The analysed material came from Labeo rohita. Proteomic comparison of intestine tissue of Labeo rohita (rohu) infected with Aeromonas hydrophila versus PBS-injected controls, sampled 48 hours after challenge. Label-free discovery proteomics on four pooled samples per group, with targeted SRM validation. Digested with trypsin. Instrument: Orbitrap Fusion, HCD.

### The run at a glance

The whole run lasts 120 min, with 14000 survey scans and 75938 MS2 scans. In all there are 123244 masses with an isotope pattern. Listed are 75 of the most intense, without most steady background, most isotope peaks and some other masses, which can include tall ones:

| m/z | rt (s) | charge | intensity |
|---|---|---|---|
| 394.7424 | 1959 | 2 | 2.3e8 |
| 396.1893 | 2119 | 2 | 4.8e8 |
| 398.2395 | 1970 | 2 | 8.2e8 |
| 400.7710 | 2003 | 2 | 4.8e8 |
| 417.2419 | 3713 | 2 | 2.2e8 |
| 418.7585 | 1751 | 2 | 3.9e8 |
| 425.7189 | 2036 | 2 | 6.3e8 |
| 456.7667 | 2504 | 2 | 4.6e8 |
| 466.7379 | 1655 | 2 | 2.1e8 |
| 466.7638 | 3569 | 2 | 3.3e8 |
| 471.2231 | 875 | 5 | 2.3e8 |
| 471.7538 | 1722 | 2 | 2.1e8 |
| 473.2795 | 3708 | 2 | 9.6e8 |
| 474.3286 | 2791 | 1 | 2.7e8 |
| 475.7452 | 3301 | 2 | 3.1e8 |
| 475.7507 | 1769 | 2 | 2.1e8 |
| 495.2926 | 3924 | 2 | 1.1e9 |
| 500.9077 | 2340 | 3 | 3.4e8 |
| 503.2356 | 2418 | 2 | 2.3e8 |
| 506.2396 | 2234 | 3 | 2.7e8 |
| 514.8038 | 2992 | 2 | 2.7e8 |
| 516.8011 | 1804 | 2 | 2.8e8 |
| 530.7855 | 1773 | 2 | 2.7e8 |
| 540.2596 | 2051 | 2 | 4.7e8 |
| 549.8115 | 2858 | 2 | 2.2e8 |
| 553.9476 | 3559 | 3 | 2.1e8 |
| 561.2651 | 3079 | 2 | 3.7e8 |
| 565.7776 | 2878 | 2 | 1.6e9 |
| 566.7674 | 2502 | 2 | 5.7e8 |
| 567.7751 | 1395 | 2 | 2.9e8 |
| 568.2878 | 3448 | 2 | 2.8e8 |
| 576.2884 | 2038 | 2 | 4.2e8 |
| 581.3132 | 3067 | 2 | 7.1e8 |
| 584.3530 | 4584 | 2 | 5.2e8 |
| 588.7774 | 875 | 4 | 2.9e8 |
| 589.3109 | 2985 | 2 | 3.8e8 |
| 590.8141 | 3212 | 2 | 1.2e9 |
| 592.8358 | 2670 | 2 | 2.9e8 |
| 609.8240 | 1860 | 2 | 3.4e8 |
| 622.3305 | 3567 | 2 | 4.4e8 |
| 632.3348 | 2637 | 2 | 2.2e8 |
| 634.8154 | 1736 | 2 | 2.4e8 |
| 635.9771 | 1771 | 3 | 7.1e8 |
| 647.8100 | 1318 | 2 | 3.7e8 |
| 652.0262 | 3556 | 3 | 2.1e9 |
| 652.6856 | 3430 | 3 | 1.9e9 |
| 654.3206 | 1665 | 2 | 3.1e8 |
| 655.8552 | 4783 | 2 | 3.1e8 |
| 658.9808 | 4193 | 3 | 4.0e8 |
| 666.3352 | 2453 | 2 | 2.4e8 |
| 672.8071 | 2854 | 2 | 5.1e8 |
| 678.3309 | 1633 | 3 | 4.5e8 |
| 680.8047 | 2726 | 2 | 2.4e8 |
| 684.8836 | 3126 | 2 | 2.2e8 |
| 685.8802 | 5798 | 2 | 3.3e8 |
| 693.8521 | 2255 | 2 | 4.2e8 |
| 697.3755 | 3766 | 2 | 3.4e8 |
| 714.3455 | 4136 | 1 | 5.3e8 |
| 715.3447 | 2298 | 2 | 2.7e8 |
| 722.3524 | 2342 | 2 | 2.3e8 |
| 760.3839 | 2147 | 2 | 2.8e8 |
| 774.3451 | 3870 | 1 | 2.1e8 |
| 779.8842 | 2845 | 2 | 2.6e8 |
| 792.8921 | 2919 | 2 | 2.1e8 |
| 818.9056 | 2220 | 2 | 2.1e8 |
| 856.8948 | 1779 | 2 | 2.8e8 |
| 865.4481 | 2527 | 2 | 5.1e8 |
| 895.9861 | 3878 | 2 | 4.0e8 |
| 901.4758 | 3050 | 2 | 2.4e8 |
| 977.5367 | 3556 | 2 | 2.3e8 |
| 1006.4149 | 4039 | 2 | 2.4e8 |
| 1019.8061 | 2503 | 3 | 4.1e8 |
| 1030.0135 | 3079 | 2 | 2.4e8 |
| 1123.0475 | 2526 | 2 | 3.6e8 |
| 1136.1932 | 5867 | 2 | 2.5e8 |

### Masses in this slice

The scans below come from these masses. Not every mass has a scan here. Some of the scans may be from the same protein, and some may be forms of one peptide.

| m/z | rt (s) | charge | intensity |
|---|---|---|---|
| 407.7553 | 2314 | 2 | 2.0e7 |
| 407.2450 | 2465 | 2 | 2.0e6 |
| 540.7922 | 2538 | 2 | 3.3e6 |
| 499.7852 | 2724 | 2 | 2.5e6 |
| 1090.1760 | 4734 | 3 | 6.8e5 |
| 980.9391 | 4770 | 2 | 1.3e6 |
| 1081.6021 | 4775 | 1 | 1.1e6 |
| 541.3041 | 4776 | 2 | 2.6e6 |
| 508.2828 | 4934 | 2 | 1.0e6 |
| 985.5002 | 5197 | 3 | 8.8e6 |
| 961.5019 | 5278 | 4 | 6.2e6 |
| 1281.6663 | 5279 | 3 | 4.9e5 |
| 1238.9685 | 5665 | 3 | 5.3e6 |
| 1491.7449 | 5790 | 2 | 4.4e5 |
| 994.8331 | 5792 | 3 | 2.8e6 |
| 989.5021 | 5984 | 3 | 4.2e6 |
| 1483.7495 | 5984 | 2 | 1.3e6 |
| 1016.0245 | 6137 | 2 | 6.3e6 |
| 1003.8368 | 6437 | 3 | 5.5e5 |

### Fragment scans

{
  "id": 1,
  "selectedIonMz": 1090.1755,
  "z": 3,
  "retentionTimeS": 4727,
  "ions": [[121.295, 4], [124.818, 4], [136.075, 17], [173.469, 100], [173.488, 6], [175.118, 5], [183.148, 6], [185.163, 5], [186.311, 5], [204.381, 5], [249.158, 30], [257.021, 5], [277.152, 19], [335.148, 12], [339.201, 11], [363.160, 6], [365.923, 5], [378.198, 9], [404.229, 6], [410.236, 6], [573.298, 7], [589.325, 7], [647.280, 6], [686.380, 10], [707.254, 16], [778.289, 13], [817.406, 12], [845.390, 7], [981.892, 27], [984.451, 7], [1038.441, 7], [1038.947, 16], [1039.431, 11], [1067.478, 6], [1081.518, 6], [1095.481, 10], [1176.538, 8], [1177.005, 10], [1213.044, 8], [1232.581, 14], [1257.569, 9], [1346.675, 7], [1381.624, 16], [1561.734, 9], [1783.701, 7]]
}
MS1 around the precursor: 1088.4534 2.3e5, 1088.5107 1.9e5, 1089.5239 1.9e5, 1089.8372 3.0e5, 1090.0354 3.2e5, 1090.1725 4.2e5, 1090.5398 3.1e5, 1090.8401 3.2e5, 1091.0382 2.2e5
Peak annotations:
y1 175.118
y2 335.148
y5 707.254
y6 778.289
y17++ 981.892
y18++ 1038.441
y20++ 1176.538
b2 277.152
b3 378.198
a2 249.158
internal PIQ 339.201
internal PIQA 410.236
internal PIQAY 573.298
internal PIQAYI 686.380
Y immonium 136.075
y18++ M+1 1038.947
Peptide: YITEPIQAYIIPSGDAHQSEYIAPC(cam)DC(cam)R selected as M+1 (fair) or YITEPIQ(deam)AYIIPSGDAHQSEYIAPC(cam)DC(cam)R (speculative)

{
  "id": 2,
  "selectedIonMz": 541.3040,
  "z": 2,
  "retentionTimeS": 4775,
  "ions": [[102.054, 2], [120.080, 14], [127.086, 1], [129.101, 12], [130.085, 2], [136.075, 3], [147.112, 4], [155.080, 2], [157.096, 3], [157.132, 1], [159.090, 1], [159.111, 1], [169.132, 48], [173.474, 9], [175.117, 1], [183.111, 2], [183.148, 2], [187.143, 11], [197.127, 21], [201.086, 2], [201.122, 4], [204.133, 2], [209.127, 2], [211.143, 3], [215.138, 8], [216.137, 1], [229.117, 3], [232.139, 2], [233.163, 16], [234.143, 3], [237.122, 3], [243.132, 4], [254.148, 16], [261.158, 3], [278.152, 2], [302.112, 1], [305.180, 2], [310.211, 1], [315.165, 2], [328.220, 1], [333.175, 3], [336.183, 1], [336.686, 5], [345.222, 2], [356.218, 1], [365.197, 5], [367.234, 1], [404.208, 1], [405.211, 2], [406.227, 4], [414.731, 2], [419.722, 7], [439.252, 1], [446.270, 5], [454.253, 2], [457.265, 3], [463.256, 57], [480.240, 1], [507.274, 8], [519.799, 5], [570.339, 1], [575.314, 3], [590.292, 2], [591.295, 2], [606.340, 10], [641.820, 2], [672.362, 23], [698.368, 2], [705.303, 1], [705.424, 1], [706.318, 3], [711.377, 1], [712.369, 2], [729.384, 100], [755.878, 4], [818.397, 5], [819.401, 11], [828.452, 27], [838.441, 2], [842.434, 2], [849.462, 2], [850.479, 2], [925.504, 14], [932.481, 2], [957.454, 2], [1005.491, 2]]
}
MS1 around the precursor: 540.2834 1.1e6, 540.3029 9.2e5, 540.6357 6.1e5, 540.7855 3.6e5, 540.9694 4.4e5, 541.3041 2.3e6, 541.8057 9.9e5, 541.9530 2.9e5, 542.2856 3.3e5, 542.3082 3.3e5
Peak annotations:
y1 175.117
y2 232.139
y3 345.222
y4 446.270
y5 575.314
y6 672.362
y6++ 336.686
y7 729.384
y7++ 365.197
y8 828.452
y8++ 414.731
y9 925.504
y9++ 463.256
b1 157.096
b2 254.148
y7-H2O 711.377
y9-H2O++ 454.253
a1 129.101
internal GP-CO 127.086
internal GP 155.080
internal PV-CO 169.132
internal TL-CO 187.143
internal PV 197.127
internal TL 215.138
internal PVGPE 480.240
E immonium 102.054
Peptide: (carb)-IPVGPETLGR (good)

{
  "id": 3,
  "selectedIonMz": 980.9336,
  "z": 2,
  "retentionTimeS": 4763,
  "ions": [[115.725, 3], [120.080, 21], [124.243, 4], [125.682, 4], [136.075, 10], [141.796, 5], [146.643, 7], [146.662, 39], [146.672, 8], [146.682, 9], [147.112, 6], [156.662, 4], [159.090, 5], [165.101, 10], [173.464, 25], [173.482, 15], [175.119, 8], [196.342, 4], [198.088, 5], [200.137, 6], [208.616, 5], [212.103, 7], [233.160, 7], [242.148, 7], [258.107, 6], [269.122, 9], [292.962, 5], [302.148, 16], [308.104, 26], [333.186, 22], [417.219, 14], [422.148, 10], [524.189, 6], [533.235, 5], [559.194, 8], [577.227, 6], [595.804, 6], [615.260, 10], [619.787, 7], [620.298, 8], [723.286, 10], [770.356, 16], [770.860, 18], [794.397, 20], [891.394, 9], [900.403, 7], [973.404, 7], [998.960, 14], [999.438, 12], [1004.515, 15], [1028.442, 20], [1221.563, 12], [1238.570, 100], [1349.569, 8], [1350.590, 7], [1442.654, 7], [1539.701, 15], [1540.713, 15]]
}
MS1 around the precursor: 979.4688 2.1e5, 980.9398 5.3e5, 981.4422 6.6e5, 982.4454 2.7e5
Peak annotations:
y1 175.119
y3 333.186
y9 1028.442
y11 1238.570
y11++ 619.787
y13 1442.654
y14 1539.701
y14++ 770.356
b2 308.104
b3 422.148
b6 723.286
y11-NH3 1221.563
b5-NH3 559.194
b9-NH3 973.404
internal NP 212.103
internal NPG 269.122
internal PGF 302.148
F immonium 120.080
Y immonium 136.075
y14++ M+1 770.860
y14 M+1 1540.713
Peptide: FC(cam)NPGFPIGC(cam)YVTDTGR (good)

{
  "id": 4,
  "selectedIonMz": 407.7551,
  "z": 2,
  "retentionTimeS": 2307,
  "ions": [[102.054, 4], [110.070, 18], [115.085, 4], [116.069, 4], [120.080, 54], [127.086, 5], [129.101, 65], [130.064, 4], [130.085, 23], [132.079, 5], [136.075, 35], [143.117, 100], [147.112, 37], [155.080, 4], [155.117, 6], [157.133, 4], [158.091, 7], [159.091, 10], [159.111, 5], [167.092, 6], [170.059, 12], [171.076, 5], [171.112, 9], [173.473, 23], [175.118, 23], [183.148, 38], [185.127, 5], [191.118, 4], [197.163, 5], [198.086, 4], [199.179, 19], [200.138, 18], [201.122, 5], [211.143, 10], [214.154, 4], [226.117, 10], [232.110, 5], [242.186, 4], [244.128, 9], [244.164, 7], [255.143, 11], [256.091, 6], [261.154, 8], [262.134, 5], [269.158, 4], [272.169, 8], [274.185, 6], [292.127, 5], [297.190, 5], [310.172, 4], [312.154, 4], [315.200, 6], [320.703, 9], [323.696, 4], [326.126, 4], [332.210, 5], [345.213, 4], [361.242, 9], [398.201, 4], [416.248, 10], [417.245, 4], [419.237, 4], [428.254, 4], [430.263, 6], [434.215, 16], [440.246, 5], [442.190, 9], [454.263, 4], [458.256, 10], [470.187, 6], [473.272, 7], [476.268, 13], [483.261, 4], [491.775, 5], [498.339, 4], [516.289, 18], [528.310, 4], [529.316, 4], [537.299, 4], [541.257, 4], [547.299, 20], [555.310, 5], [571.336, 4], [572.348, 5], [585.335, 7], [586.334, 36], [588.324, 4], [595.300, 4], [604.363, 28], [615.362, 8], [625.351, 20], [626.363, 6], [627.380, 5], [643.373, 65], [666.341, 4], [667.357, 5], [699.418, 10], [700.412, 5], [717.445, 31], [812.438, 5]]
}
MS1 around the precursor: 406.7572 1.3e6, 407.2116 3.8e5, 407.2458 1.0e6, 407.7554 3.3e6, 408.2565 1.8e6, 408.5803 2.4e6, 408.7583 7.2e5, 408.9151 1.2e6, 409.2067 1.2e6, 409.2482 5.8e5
Peak annotations:
y1 147.112
y3 361.242
y4 476.268
y5 604.363
y6 717.445
b2 211.143
b4 454.263
b5 555.310
y1-H2O 129.101
y1-NH3 130.085
y2-H2O 242.186
y4-H2O 458.256
b5-H2O 537.299
a2 183.148
Peptide: PLKDTIK (firm)

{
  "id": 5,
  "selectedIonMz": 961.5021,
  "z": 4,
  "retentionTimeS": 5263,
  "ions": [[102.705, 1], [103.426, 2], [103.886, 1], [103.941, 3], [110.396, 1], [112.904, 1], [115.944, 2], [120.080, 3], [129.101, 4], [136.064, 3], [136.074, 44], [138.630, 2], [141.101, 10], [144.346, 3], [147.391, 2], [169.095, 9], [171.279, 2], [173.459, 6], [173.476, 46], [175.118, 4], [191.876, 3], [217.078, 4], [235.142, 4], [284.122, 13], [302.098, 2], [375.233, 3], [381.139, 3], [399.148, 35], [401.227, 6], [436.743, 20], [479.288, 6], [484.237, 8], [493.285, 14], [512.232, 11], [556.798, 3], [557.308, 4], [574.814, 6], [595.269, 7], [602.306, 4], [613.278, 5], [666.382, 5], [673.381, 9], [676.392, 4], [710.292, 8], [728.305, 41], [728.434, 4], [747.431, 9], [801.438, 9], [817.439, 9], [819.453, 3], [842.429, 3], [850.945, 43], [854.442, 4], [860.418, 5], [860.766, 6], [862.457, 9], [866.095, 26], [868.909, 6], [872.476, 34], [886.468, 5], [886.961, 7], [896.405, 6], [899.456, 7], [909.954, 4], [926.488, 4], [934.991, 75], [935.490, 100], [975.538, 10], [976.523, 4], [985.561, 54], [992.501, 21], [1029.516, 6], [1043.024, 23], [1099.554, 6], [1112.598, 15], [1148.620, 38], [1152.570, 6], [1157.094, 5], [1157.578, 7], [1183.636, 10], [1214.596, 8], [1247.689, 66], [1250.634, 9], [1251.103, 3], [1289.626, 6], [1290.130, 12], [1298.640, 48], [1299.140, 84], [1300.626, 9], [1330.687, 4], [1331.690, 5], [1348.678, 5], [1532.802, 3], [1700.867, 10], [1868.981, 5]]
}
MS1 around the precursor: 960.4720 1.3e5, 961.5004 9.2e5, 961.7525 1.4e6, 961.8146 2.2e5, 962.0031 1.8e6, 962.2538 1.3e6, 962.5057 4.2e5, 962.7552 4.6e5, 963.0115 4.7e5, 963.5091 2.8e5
Peak annotations:
y1 175.118
y3 375.233
y6 676.392
y7 747.431
y8 862.457
y9 975.538
y10 1112.598
y10++ 556.798
y11 1183.636
y12 1330.687
y14 1532.802
y16 1700.867
y16++ 850.945
y17++ 886.468
y18 1868.981
y18++ 934.991
y19++ 992.501
y20++ 1043.024
y22++ 1157.094
y23++ 1214.596
y25++ 1298.640
y25+++ 866.095
b7 673.381
b8 801.438
b8++ 401.227
b9 872.476
b9++ 436.743
b10 985.561
b10++ 493.285
b11 1148.620
b11++ 574.814
b12 1247.689
y16-NH3++ 842.429
y18-NH3++ 926.488
y25-H2O++ 1289.626
y25-NH3++ 1290.130
b2-NH3 169.095
b5-H2O++ 235.142
internal PAD 284.122
internal ADD 302.098
internal PADD 399.148
internal PADDL 512.232
internal PADDLT 613.278
F immonium 120.080
Y immonium 136.074
y18++ M+1 935.490
y25++ M+1 1299.140
y12 M+1 1331.690
Peptide: KGSITSVQAIYVPADDLTDPAPATTFAHLDATTVLSR (firm)

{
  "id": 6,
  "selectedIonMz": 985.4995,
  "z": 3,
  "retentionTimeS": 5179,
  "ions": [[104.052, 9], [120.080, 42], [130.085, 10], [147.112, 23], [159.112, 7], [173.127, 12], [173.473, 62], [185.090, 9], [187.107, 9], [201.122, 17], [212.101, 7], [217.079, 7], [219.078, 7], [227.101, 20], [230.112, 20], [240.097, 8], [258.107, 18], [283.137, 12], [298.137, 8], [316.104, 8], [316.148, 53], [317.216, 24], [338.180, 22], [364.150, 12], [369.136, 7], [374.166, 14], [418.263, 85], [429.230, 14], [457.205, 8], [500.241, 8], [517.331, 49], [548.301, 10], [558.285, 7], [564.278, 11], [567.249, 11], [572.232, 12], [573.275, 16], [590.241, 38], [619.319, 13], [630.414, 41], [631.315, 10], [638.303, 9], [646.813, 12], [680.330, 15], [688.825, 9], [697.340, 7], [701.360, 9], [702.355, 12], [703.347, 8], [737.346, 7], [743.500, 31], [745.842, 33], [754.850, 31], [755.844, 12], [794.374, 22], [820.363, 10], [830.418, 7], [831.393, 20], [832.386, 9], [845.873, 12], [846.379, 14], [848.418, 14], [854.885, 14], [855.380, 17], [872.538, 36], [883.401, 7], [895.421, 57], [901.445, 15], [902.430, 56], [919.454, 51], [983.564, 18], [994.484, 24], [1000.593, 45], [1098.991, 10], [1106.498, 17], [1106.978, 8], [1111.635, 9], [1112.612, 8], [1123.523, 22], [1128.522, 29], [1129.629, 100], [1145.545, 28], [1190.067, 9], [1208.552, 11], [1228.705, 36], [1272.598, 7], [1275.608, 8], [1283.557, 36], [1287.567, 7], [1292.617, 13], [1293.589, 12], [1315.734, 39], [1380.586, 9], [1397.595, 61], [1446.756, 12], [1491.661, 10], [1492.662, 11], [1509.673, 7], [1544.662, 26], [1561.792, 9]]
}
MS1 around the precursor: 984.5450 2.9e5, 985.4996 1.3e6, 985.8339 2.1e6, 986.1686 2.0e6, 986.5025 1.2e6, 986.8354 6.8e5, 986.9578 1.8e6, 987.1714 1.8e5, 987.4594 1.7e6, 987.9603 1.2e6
Peak annotations:
y1 147.112
y3 317.216
y3++ 159.112
y4 418.263
y5 517.331
y6 630.414
y7 743.500
y8 872.538
y9 1000.593
y10 1129.629
y11 1228.705
y12 1315.734
y14 1561.792
b2 230.112
b8 848.418
b9 919.454
b11 1145.545
b11++ 573.275
b12 1292.617
b12++ 646.813
b13++ 697.340
b14++ 754.850
b15++ 820.363
b20++ 1106.498
y1-NH3 130.085
y4-NH3++ 201.122
y9-NH3 983.564
y10-H2O 1111.635
y10-NH3 1112.612
b2-H2O 212.101
b3-H2O 283.137
b6-NH3 631.315
b7-H2O 701.360
b7-NH3 702.355
b8-H2O 830.418
b8-NH3 831.393
b9-H2O 901.445
b9-NH3 902.430
b10-NH3++ 500.241
b11-NH3 1128.522
b11-H2O++ 564.278
b12-NH3++ 638.303
b13-NH3++ 688.825
b14-NH3 1491.661
b14-H2O++ 745.842
b16-H2O++ 854.885
b16-NH3++ 855.380
internal SV 187.107
internal TD 217.079
internal MS 219.078
internal PE 227.101
internal EQ-H2O 240.097
internal EQ 258.107
internal EAP 298.137
internal SVE 316.148
internal FTD 364.150
internal PEF 374.166
internal PEFTD 590.241
internal PIHAEA 619.319
M immonium 104.052
F immonium 120.080
b14-NH3 M+1 1492.662
Peptide: QTAPIHAEAPEFTDMSVEQEILVTGIK (firm)

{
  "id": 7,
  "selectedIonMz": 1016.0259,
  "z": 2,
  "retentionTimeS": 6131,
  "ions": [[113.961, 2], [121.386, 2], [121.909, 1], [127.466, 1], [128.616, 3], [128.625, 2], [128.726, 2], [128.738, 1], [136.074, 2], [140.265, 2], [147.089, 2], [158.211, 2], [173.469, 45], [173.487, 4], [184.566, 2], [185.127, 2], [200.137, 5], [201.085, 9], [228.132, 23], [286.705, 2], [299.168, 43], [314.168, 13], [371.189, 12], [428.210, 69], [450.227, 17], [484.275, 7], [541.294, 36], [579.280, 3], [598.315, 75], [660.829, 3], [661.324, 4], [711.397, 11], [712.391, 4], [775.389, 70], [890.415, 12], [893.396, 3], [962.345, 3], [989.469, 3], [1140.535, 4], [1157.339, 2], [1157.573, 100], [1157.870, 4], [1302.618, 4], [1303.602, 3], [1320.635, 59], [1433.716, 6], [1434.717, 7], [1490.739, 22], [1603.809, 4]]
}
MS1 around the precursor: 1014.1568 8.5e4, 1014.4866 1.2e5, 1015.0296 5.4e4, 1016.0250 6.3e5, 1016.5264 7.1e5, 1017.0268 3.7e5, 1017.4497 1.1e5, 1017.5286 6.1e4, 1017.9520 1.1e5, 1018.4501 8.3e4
Peak annotations:
y4 450.227
y7 775.389
y8 890.415
y11 1157.573
y12 1320.635
y13 1433.716
y14 1490.739
y15 1603.809
b2 228.132
b3 299.168
b4 428.210
b5 541.294
b6 598.315
b7 711.397
y11-NH3 1140.535
y12-H2O 1302.618
y12-NH3 1303.602
a2 200.137
internal IA 185.127
internal AE 201.085
internal IAE 314.168
internal AELG 371.189
Y immonium 136.074
y13 M+1 1434.717
Peptide: (carb)-AIAELGIYPAVDPLDSTSR (good)

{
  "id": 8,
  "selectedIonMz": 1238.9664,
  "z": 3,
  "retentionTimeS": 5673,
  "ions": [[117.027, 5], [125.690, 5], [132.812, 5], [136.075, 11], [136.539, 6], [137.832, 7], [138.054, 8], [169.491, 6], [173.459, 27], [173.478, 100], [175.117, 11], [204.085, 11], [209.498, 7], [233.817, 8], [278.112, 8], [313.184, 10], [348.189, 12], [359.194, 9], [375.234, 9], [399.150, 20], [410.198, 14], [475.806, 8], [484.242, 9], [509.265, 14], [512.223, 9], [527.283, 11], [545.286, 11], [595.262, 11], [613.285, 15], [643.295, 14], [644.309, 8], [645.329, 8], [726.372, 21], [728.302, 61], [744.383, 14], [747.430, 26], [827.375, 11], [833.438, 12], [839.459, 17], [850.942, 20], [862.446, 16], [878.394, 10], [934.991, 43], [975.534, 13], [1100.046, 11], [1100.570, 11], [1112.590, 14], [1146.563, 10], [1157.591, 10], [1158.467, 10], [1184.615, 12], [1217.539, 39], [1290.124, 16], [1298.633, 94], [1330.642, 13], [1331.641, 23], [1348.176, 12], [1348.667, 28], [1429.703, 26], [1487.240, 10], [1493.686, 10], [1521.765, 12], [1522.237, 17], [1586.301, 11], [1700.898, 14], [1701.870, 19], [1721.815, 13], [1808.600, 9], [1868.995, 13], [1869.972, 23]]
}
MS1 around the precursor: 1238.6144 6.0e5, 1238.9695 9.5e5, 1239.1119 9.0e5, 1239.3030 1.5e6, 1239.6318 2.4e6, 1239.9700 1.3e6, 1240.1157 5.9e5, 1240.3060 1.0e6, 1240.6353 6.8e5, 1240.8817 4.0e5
Against scan 5, this peptide measures about 128.10 Da lighter. Shared peaks include scan 5's y8, y9, y10, y16, y16++, y18, y18++ and y25++. Shifted by that mass: that scan's b7 to 545.286 (b6 here), b9 to 744.383 (b8 here).
Peak annotations:
y1 175.117
y3 375.234
y7 747.430
y8 862.446
y9 975.534
y10 1112.590
y16 1700.898
y16++ 850.942
y18 1868.995
y18++ 934.991
y25++ 1298.633
y26++ 1348.176
y27++ 1429.703
y29++ 1521.765
b4 359.194
b6 545.286
b8 744.383
y25-NH3++ 1290.124
b6-H2O 527.283
b8-H2O 726.372
b9-H2O 839.459
internal QAI 313.184
internal AIY 348.189
internal PADD 399.150
Y immonium 136.075
y26++ M+1 1348.667
Peptide: GSITSVQAIYVPADDLTDPAPATTFAHLDATTVLSR (good)

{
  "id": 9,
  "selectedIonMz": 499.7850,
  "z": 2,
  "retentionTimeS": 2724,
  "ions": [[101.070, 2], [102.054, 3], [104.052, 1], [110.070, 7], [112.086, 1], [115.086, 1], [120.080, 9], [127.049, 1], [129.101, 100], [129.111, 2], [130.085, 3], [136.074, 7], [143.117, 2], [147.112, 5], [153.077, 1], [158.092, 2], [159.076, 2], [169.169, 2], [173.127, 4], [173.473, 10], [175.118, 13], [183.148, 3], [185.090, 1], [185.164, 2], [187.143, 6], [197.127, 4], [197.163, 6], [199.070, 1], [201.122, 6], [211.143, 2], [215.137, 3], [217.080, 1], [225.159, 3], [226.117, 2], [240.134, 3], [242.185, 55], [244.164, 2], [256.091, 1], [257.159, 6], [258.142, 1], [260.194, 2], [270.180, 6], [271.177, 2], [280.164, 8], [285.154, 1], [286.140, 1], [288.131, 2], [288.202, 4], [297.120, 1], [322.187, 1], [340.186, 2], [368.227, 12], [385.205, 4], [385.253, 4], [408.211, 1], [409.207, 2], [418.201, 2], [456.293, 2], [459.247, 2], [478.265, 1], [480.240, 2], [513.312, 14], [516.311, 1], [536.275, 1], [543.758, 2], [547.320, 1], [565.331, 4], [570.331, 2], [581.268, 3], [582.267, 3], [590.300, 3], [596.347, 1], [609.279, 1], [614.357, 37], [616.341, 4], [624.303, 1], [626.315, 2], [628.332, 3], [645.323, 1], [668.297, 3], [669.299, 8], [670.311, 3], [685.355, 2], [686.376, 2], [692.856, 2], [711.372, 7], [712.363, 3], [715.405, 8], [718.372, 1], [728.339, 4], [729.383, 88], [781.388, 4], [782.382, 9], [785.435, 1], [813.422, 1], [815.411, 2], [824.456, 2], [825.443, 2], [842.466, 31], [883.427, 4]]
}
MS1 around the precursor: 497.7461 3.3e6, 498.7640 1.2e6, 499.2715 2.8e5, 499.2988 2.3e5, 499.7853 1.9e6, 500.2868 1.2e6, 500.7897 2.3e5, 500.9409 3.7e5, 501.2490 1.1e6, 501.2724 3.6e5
Peak annotations:
y1 175.118
y2 288.202
y3 385.253
y4 456.293
y5 513.312
y5++ 257.159
y6 614.357
y7 729.383
y8 842.466
b2 270.180
b3 385.205
b8 824.456
y1-NH3 158.092
y2-NH3 271.177
y3-NH3 368.227
y6-H2O 596.347
y7-NH3 712.363
y8-NH3 825.443
a1 129.101
a2 242.185
internal TG 159.076
internal PI-CO 183.148
internal DT-H2O 199.070
internal PI 211.143
internal DT 217.080
internal GAP 226.117
R-NH3 immonium 112.086
Peptide: (cam)-VLDTGAPIR (good)

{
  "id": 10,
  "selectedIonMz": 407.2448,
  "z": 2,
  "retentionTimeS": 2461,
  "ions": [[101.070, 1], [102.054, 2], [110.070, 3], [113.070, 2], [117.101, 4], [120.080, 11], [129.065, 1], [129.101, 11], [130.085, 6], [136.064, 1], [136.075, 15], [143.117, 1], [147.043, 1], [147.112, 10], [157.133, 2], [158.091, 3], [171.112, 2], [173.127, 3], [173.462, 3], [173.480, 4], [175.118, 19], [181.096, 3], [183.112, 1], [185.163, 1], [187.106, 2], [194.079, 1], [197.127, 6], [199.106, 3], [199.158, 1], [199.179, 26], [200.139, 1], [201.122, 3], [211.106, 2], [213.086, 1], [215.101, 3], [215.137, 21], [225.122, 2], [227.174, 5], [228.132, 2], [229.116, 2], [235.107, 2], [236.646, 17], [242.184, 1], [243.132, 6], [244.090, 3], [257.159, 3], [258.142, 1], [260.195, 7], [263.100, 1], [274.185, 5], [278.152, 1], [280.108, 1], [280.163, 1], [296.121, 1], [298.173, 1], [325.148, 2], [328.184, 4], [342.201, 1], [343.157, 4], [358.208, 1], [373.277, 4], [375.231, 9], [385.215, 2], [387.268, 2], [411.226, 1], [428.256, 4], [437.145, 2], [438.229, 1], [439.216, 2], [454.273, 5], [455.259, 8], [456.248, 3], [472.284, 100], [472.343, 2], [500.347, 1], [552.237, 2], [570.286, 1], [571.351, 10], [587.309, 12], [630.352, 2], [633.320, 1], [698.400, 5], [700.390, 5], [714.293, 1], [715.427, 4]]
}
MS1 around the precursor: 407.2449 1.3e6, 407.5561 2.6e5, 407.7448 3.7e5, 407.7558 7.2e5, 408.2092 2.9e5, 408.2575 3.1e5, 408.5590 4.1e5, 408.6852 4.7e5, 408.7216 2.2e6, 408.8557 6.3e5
Peak annotations:
y1 175.118
y2 274.185
y3 375.231
y4 472.284
y4++ 236.646
y5 587.309
y6 700.390
b2 227.174
b3 342.201
y1-NH3 158.091
y2-NH3 257.159
y3-NH3 358.208
y4-H2O 454.273
y4-NH3 455.259
y4-NH3++ 228.132
y5-NH3 570.286
a2 199.179
internal PT-CO 171.112
internal TV-CO 173.127
internal PT-H2O 181.096
internal TV-H2O 183.112
internal PT 199.106
internal TV 201.122
internal DP 213.086
internal LD 229.116
internal PTV-H2O 280.163
internal PTV 298.173
Peptide: LLDPTVR (firm)

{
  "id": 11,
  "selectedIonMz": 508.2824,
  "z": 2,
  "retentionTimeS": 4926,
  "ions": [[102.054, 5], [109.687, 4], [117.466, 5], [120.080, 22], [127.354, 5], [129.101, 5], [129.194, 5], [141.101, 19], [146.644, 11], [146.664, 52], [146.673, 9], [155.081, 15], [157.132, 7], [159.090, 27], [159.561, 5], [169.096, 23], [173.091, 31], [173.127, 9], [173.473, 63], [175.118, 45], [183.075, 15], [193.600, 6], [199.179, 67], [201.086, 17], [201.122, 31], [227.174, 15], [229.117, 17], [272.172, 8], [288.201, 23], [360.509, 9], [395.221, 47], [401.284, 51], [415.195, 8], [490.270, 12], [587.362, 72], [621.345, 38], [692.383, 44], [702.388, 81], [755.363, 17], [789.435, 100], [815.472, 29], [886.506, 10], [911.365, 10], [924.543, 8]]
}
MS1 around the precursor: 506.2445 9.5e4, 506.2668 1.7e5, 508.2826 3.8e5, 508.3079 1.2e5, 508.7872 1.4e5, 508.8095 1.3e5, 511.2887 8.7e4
Peak annotations:
y1 175.118
y2 288.201
y3 401.284
y4 587.362
y5 702.388
y6 815.472
y7 886.506
b2 201.086
b2-H2O 183.075
a1 102.054
a2 173.091
internal LDW 415.195
W immonium 159.090
Peptide: EALDWLIR (firm)

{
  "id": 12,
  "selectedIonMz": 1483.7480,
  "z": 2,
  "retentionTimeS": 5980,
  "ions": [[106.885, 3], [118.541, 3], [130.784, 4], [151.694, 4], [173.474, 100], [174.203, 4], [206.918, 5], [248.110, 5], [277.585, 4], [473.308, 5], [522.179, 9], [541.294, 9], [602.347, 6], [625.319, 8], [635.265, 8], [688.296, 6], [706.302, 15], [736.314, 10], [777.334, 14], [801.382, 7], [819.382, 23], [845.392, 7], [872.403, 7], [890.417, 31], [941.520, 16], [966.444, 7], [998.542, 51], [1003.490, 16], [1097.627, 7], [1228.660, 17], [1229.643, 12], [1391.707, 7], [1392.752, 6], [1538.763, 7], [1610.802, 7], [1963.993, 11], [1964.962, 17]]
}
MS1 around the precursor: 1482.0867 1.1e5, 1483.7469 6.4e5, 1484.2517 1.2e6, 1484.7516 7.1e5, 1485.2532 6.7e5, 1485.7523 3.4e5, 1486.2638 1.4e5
Peak annotations:
y4 473.308
y5 602.347
y8 941.520
y9 998.542
y10 1097.627
y11 1228.660
y12 1391.707
y13 1538.763
y17 1963.993
b6 541.294
b8 819.382
b9 890.417
b10 1003.490
b8-H2O 801.382
b9-H2O 872.403
Peptide: AILGGEYDALPEQAFYMVGPIEEVVQK (good)

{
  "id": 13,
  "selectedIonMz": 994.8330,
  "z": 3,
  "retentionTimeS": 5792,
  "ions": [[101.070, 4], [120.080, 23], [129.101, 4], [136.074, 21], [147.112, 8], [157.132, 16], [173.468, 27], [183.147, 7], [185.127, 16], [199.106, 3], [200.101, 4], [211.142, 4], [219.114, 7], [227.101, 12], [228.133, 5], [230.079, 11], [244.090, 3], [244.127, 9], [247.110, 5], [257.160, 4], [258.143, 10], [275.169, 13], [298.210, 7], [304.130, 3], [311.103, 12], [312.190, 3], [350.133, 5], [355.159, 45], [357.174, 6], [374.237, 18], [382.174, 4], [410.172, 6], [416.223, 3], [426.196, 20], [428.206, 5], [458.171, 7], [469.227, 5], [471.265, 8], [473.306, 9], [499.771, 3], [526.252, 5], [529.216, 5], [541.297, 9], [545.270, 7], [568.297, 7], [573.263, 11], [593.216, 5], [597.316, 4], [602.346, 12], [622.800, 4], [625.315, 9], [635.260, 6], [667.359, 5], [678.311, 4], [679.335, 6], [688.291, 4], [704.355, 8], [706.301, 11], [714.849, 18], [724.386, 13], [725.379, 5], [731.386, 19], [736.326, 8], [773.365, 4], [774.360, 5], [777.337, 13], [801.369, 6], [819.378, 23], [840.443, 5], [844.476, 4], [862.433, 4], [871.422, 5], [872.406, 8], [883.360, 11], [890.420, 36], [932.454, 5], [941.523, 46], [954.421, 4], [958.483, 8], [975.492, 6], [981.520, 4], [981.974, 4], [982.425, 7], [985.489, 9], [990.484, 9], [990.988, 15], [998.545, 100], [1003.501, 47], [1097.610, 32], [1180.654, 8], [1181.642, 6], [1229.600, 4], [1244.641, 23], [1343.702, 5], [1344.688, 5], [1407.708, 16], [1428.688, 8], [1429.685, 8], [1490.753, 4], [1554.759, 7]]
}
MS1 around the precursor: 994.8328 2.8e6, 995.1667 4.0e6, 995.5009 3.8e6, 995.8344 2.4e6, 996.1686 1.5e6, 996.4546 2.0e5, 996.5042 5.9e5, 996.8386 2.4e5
Against scan 12, this peptide measures about 16.00 Da heavier. The peaks in common include scan 12's b8, b9, b10, y4, y5, y8, y9 and y10. Shifted by that mass: that scan's y11 to 1244.641, y12 to 1407.708.
Peak annotations:
y1 147.112
y2 275.169
y3 374.237
y4 473.306
y5 602.346
y6 731.386
y7 844.476
y8 941.523
y8++ 471.265
y9 998.545
y9++ 499.771
y10 1097.610
y11 1244.641
y12 1407.708
y17++ 990.484
b2 185.127
b3 298.210
b6 541.297
b7 704.355
b8 819.378
b9 890.420
b10 1003.501
b12 1229.600
b14 1428.688
y1-H2O 129.101
y2-H2O 257.160
y2-NH3 258.143
y9-NH3 981.520
y11-CH4SO 1180.654
y12-CH4SO 1343.702
y17-CH4SO++ 958.483
y17-NH3++ 981.974
b8-H2O 801.369
b9-H2O 872.406
b10-H2O 985.489
a2 157.132
internal LP-CO 183.147
internal PE-CO 199.106
internal QA 200.101
internal LP 211.142
internal M(ox)V-CO 219.114
internal PE 227.101
internal VQ 228.133
internal GGE 244.090
internal M(ox)V 247.110
internal M(ox)VG 304.130
internal YM(ox) 311.103
internal GEY 350.133
internal PEQ 355.159
internal LGGE 357.174
internal AFY 382.174
internal YM(ox)V 410.172
internal PEQA 426.196
internal FYM(ox) 458.171
internal PIEE 469.227
internal PIEEV 568.297
internal PEQAF 573.263
internal PIEEVV 667.359
internal PEQAFY 736.326
Q immonium 101.070
F immonium 120.080
Y immonium 136.074
y17++ M+1 990.988
b14 M+1 1429.685
Peptide: AILGGEYDALPEQAFYM(ox)VGPIEEVVQK (firm)

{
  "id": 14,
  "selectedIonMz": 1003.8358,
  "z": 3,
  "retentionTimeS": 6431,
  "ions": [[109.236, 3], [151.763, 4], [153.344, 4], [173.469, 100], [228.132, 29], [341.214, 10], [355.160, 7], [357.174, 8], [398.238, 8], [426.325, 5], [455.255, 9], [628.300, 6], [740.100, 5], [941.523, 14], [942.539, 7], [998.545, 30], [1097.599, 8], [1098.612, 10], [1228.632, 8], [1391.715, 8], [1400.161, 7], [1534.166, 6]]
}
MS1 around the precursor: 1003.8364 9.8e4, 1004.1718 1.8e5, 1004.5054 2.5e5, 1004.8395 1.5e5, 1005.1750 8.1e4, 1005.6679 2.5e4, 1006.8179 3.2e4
Peak annotations:
y8 941.523
y9 998.545
y10 1097.599
y12 1391.715
b2 228.132
b3 341.214
b4 398.238
b5 455.255
internal PEQ 355.160
internal LGGE 357.174
Peptide: (carb)-AILGGEYDALPEQAFYMVGPIEEVVQK (tentative)

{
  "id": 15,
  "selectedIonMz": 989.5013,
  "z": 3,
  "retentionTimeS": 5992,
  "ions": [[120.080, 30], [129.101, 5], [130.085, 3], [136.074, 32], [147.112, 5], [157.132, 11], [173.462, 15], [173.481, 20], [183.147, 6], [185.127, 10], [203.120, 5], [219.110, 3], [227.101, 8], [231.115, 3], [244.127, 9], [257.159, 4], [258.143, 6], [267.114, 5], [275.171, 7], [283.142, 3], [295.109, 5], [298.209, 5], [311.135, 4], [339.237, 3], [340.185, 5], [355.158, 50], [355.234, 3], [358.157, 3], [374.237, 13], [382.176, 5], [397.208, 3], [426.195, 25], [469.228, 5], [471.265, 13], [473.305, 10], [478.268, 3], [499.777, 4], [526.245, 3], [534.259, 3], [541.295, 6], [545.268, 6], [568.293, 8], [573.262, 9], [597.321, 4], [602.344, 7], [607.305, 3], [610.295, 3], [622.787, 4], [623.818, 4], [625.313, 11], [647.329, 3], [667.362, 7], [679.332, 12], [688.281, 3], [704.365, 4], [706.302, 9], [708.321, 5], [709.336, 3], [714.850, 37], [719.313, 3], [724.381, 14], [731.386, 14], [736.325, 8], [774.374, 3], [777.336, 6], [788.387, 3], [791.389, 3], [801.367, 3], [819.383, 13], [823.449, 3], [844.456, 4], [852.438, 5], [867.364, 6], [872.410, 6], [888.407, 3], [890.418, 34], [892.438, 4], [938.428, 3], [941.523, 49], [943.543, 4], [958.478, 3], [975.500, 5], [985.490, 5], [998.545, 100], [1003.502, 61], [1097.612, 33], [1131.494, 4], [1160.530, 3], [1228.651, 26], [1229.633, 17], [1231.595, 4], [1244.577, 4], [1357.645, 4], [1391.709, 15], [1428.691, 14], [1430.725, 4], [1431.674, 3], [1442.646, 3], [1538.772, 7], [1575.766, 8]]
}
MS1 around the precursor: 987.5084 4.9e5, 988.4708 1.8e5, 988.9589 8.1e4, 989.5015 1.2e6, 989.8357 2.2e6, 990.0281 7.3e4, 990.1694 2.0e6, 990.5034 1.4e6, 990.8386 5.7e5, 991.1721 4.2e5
The same neutral mass as scan 12, in a different charge state and at about the same time. Shared peaks include that scan's y4, y5, y8, y9, y10, y11, y12 and y13.
Peak annotations:
y1 147.112
y2 275.171
y3 374.237
y4 473.305
y5 602.344
y6 731.386
y8 941.523
y8++ 471.265
y9 998.545
y9++ 499.777
y10 1097.612
y11 1228.651
y12 1391.709
y13 1538.772
b2 185.127
b3 298.209
b4 355.234
b6 541.295
b7 704.365
b8 819.383
b9 890.418
b10 1003.502
b13 1357.645
b14 1428.691
b15 1575.766
y1-H2O 129.101
y1-NH3 130.085
y2-H2O 257.159
y2-NH3 258.143
b8-H2O 801.367
b9-H2O 872.410
b10-H2O 985.490
a2 157.132
a8 791.389
a10 975.500
internal MV-CO 203.120
internal AF 219.110
internal PE 227.101
internal MV 231.115
internal YM-CO 267.114
internal FY-CO 283.142
internal YM 295.109
internal FY 311.135
internal LPE 340.185
internal PEQ 355.158
internal EEV 358.157
internal AFY 382.176
internal DALP 397.208
internal PEQA 426.195
internal PIEE 469.228
internal PIEEV 568.293
internal PEQAF 573.262
internal PIEEVV 667.362
internal PEQAFY 736.325
F immonium 120.080
Y immonium 136.074
Peptide: AILGGEYDALPEQAFYMVGPIEEVVQK (firm)

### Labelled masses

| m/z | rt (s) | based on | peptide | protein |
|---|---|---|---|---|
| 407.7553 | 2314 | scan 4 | PLKDTIK | ATP synthase subunit beta (A0ABQ8MC50) |
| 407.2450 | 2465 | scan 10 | LLDPTVR | Xaa-Pro aminopeptidase 1 isoform X2 (A0A498NPF8) |
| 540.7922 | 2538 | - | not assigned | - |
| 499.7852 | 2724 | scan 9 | (cam)-VLDTGAPIR | ATP synthase subunit beta (A0ABQ8MC50) |
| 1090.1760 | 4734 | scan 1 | YITEPIQAYIIPSGDAHQSEYIAPC(cam)DC(cam)R selected as M+1 (uncertain) | Xaa-Pro aminopeptidase 1 isoform X2 (A0A498NPF8) |
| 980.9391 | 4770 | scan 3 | FC(cam)NPGFPIGC(cam)YVTDTGR | Transmembrane 9 superfamily member (A0A498L371) |
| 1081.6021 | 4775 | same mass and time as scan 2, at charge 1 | (carb)-IPVGPETLGR | ATP synthase subunit beta (A0ABQ8MC50) |
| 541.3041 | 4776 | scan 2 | (carb)-IPVGPETLGR | ATP synthase subunit beta (A0ABQ8MC50) |
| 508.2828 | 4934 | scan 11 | EALDWLIR | Xaa-Pro aminopeptidase 1 isoform X2 (A0A498NPF8) |
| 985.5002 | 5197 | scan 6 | QTAPIHAEAPEFTDMSVEQEILVTGIK | ATP synthase subunit beta (A0ABQ8MC50) |
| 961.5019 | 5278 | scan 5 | KGSITSVQAIYVPADDLTDPAPATTFAHLDATTVLSR | ATP synthase subunit beta (A0ABQ8MC50) |
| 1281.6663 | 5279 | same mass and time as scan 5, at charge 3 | KGSITSVQAIYVPADDLTDPAPATTFAHLDATTVLSR | ATP synthase subunit beta (A0ABQ8MC50) |
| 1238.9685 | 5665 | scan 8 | GSITSVQAIYVPADDLTDPAPATTFAHLDATTVLSR | ATP synthase subunit beta (A0ABQ8MC50) |
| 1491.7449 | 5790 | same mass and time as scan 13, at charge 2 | AILGGEYDALPEQAFYM(ox)VGPIEEVVQK | ATP synthase subunit beta (A0ABQ8MC50) |
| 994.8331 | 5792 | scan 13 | AILGGEYDALPEQAFYM(ox)VGPIEEVVQK | ATP synthase subunit beta (A0ABQ8MC50) |
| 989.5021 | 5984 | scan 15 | AILGGEYDALPEQAFYMVGPIEEVVQK | ATP synthase subunit beta (A0ABQ8MC50) |
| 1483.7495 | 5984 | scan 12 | AILGGEYDALPEQAFYMVGPIEEVVQK | ATP synthase subunit beta (A0ABQ8MC50) |
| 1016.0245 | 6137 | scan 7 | (carb)-AIAELGIYPAVDPLDSTSR | ATP synthase subunit beta (A0ABQ8MC50) |
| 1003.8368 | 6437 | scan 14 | (carb)-AILGGEYDALPEQAFYMVGPIEEVVQK (only a guess) | ATP synthase subunit beta (A0ABQ8MC50), if the peptide is right |

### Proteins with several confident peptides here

- Scans 1, 10 and 11: 3 peptides of Xaa-Pro aminopeptidase 1 isoform X2 (ROHU_015409, A0A498NPF8). These scans cover residues 76-103, 261-267 and 600-607 of its 613 residues.
- Scans 2, 4, 5, 6, 7, 8, 9, 12, 13 and 15: 8 peptides of ATP synthase subunit beta (H4Q32_023731, A0ABQ8MC50). These scans cover residues 180-198, 217-243, 406-461, 538-544 and 548-574 of its 583 residues. Scan 14 may belong here too.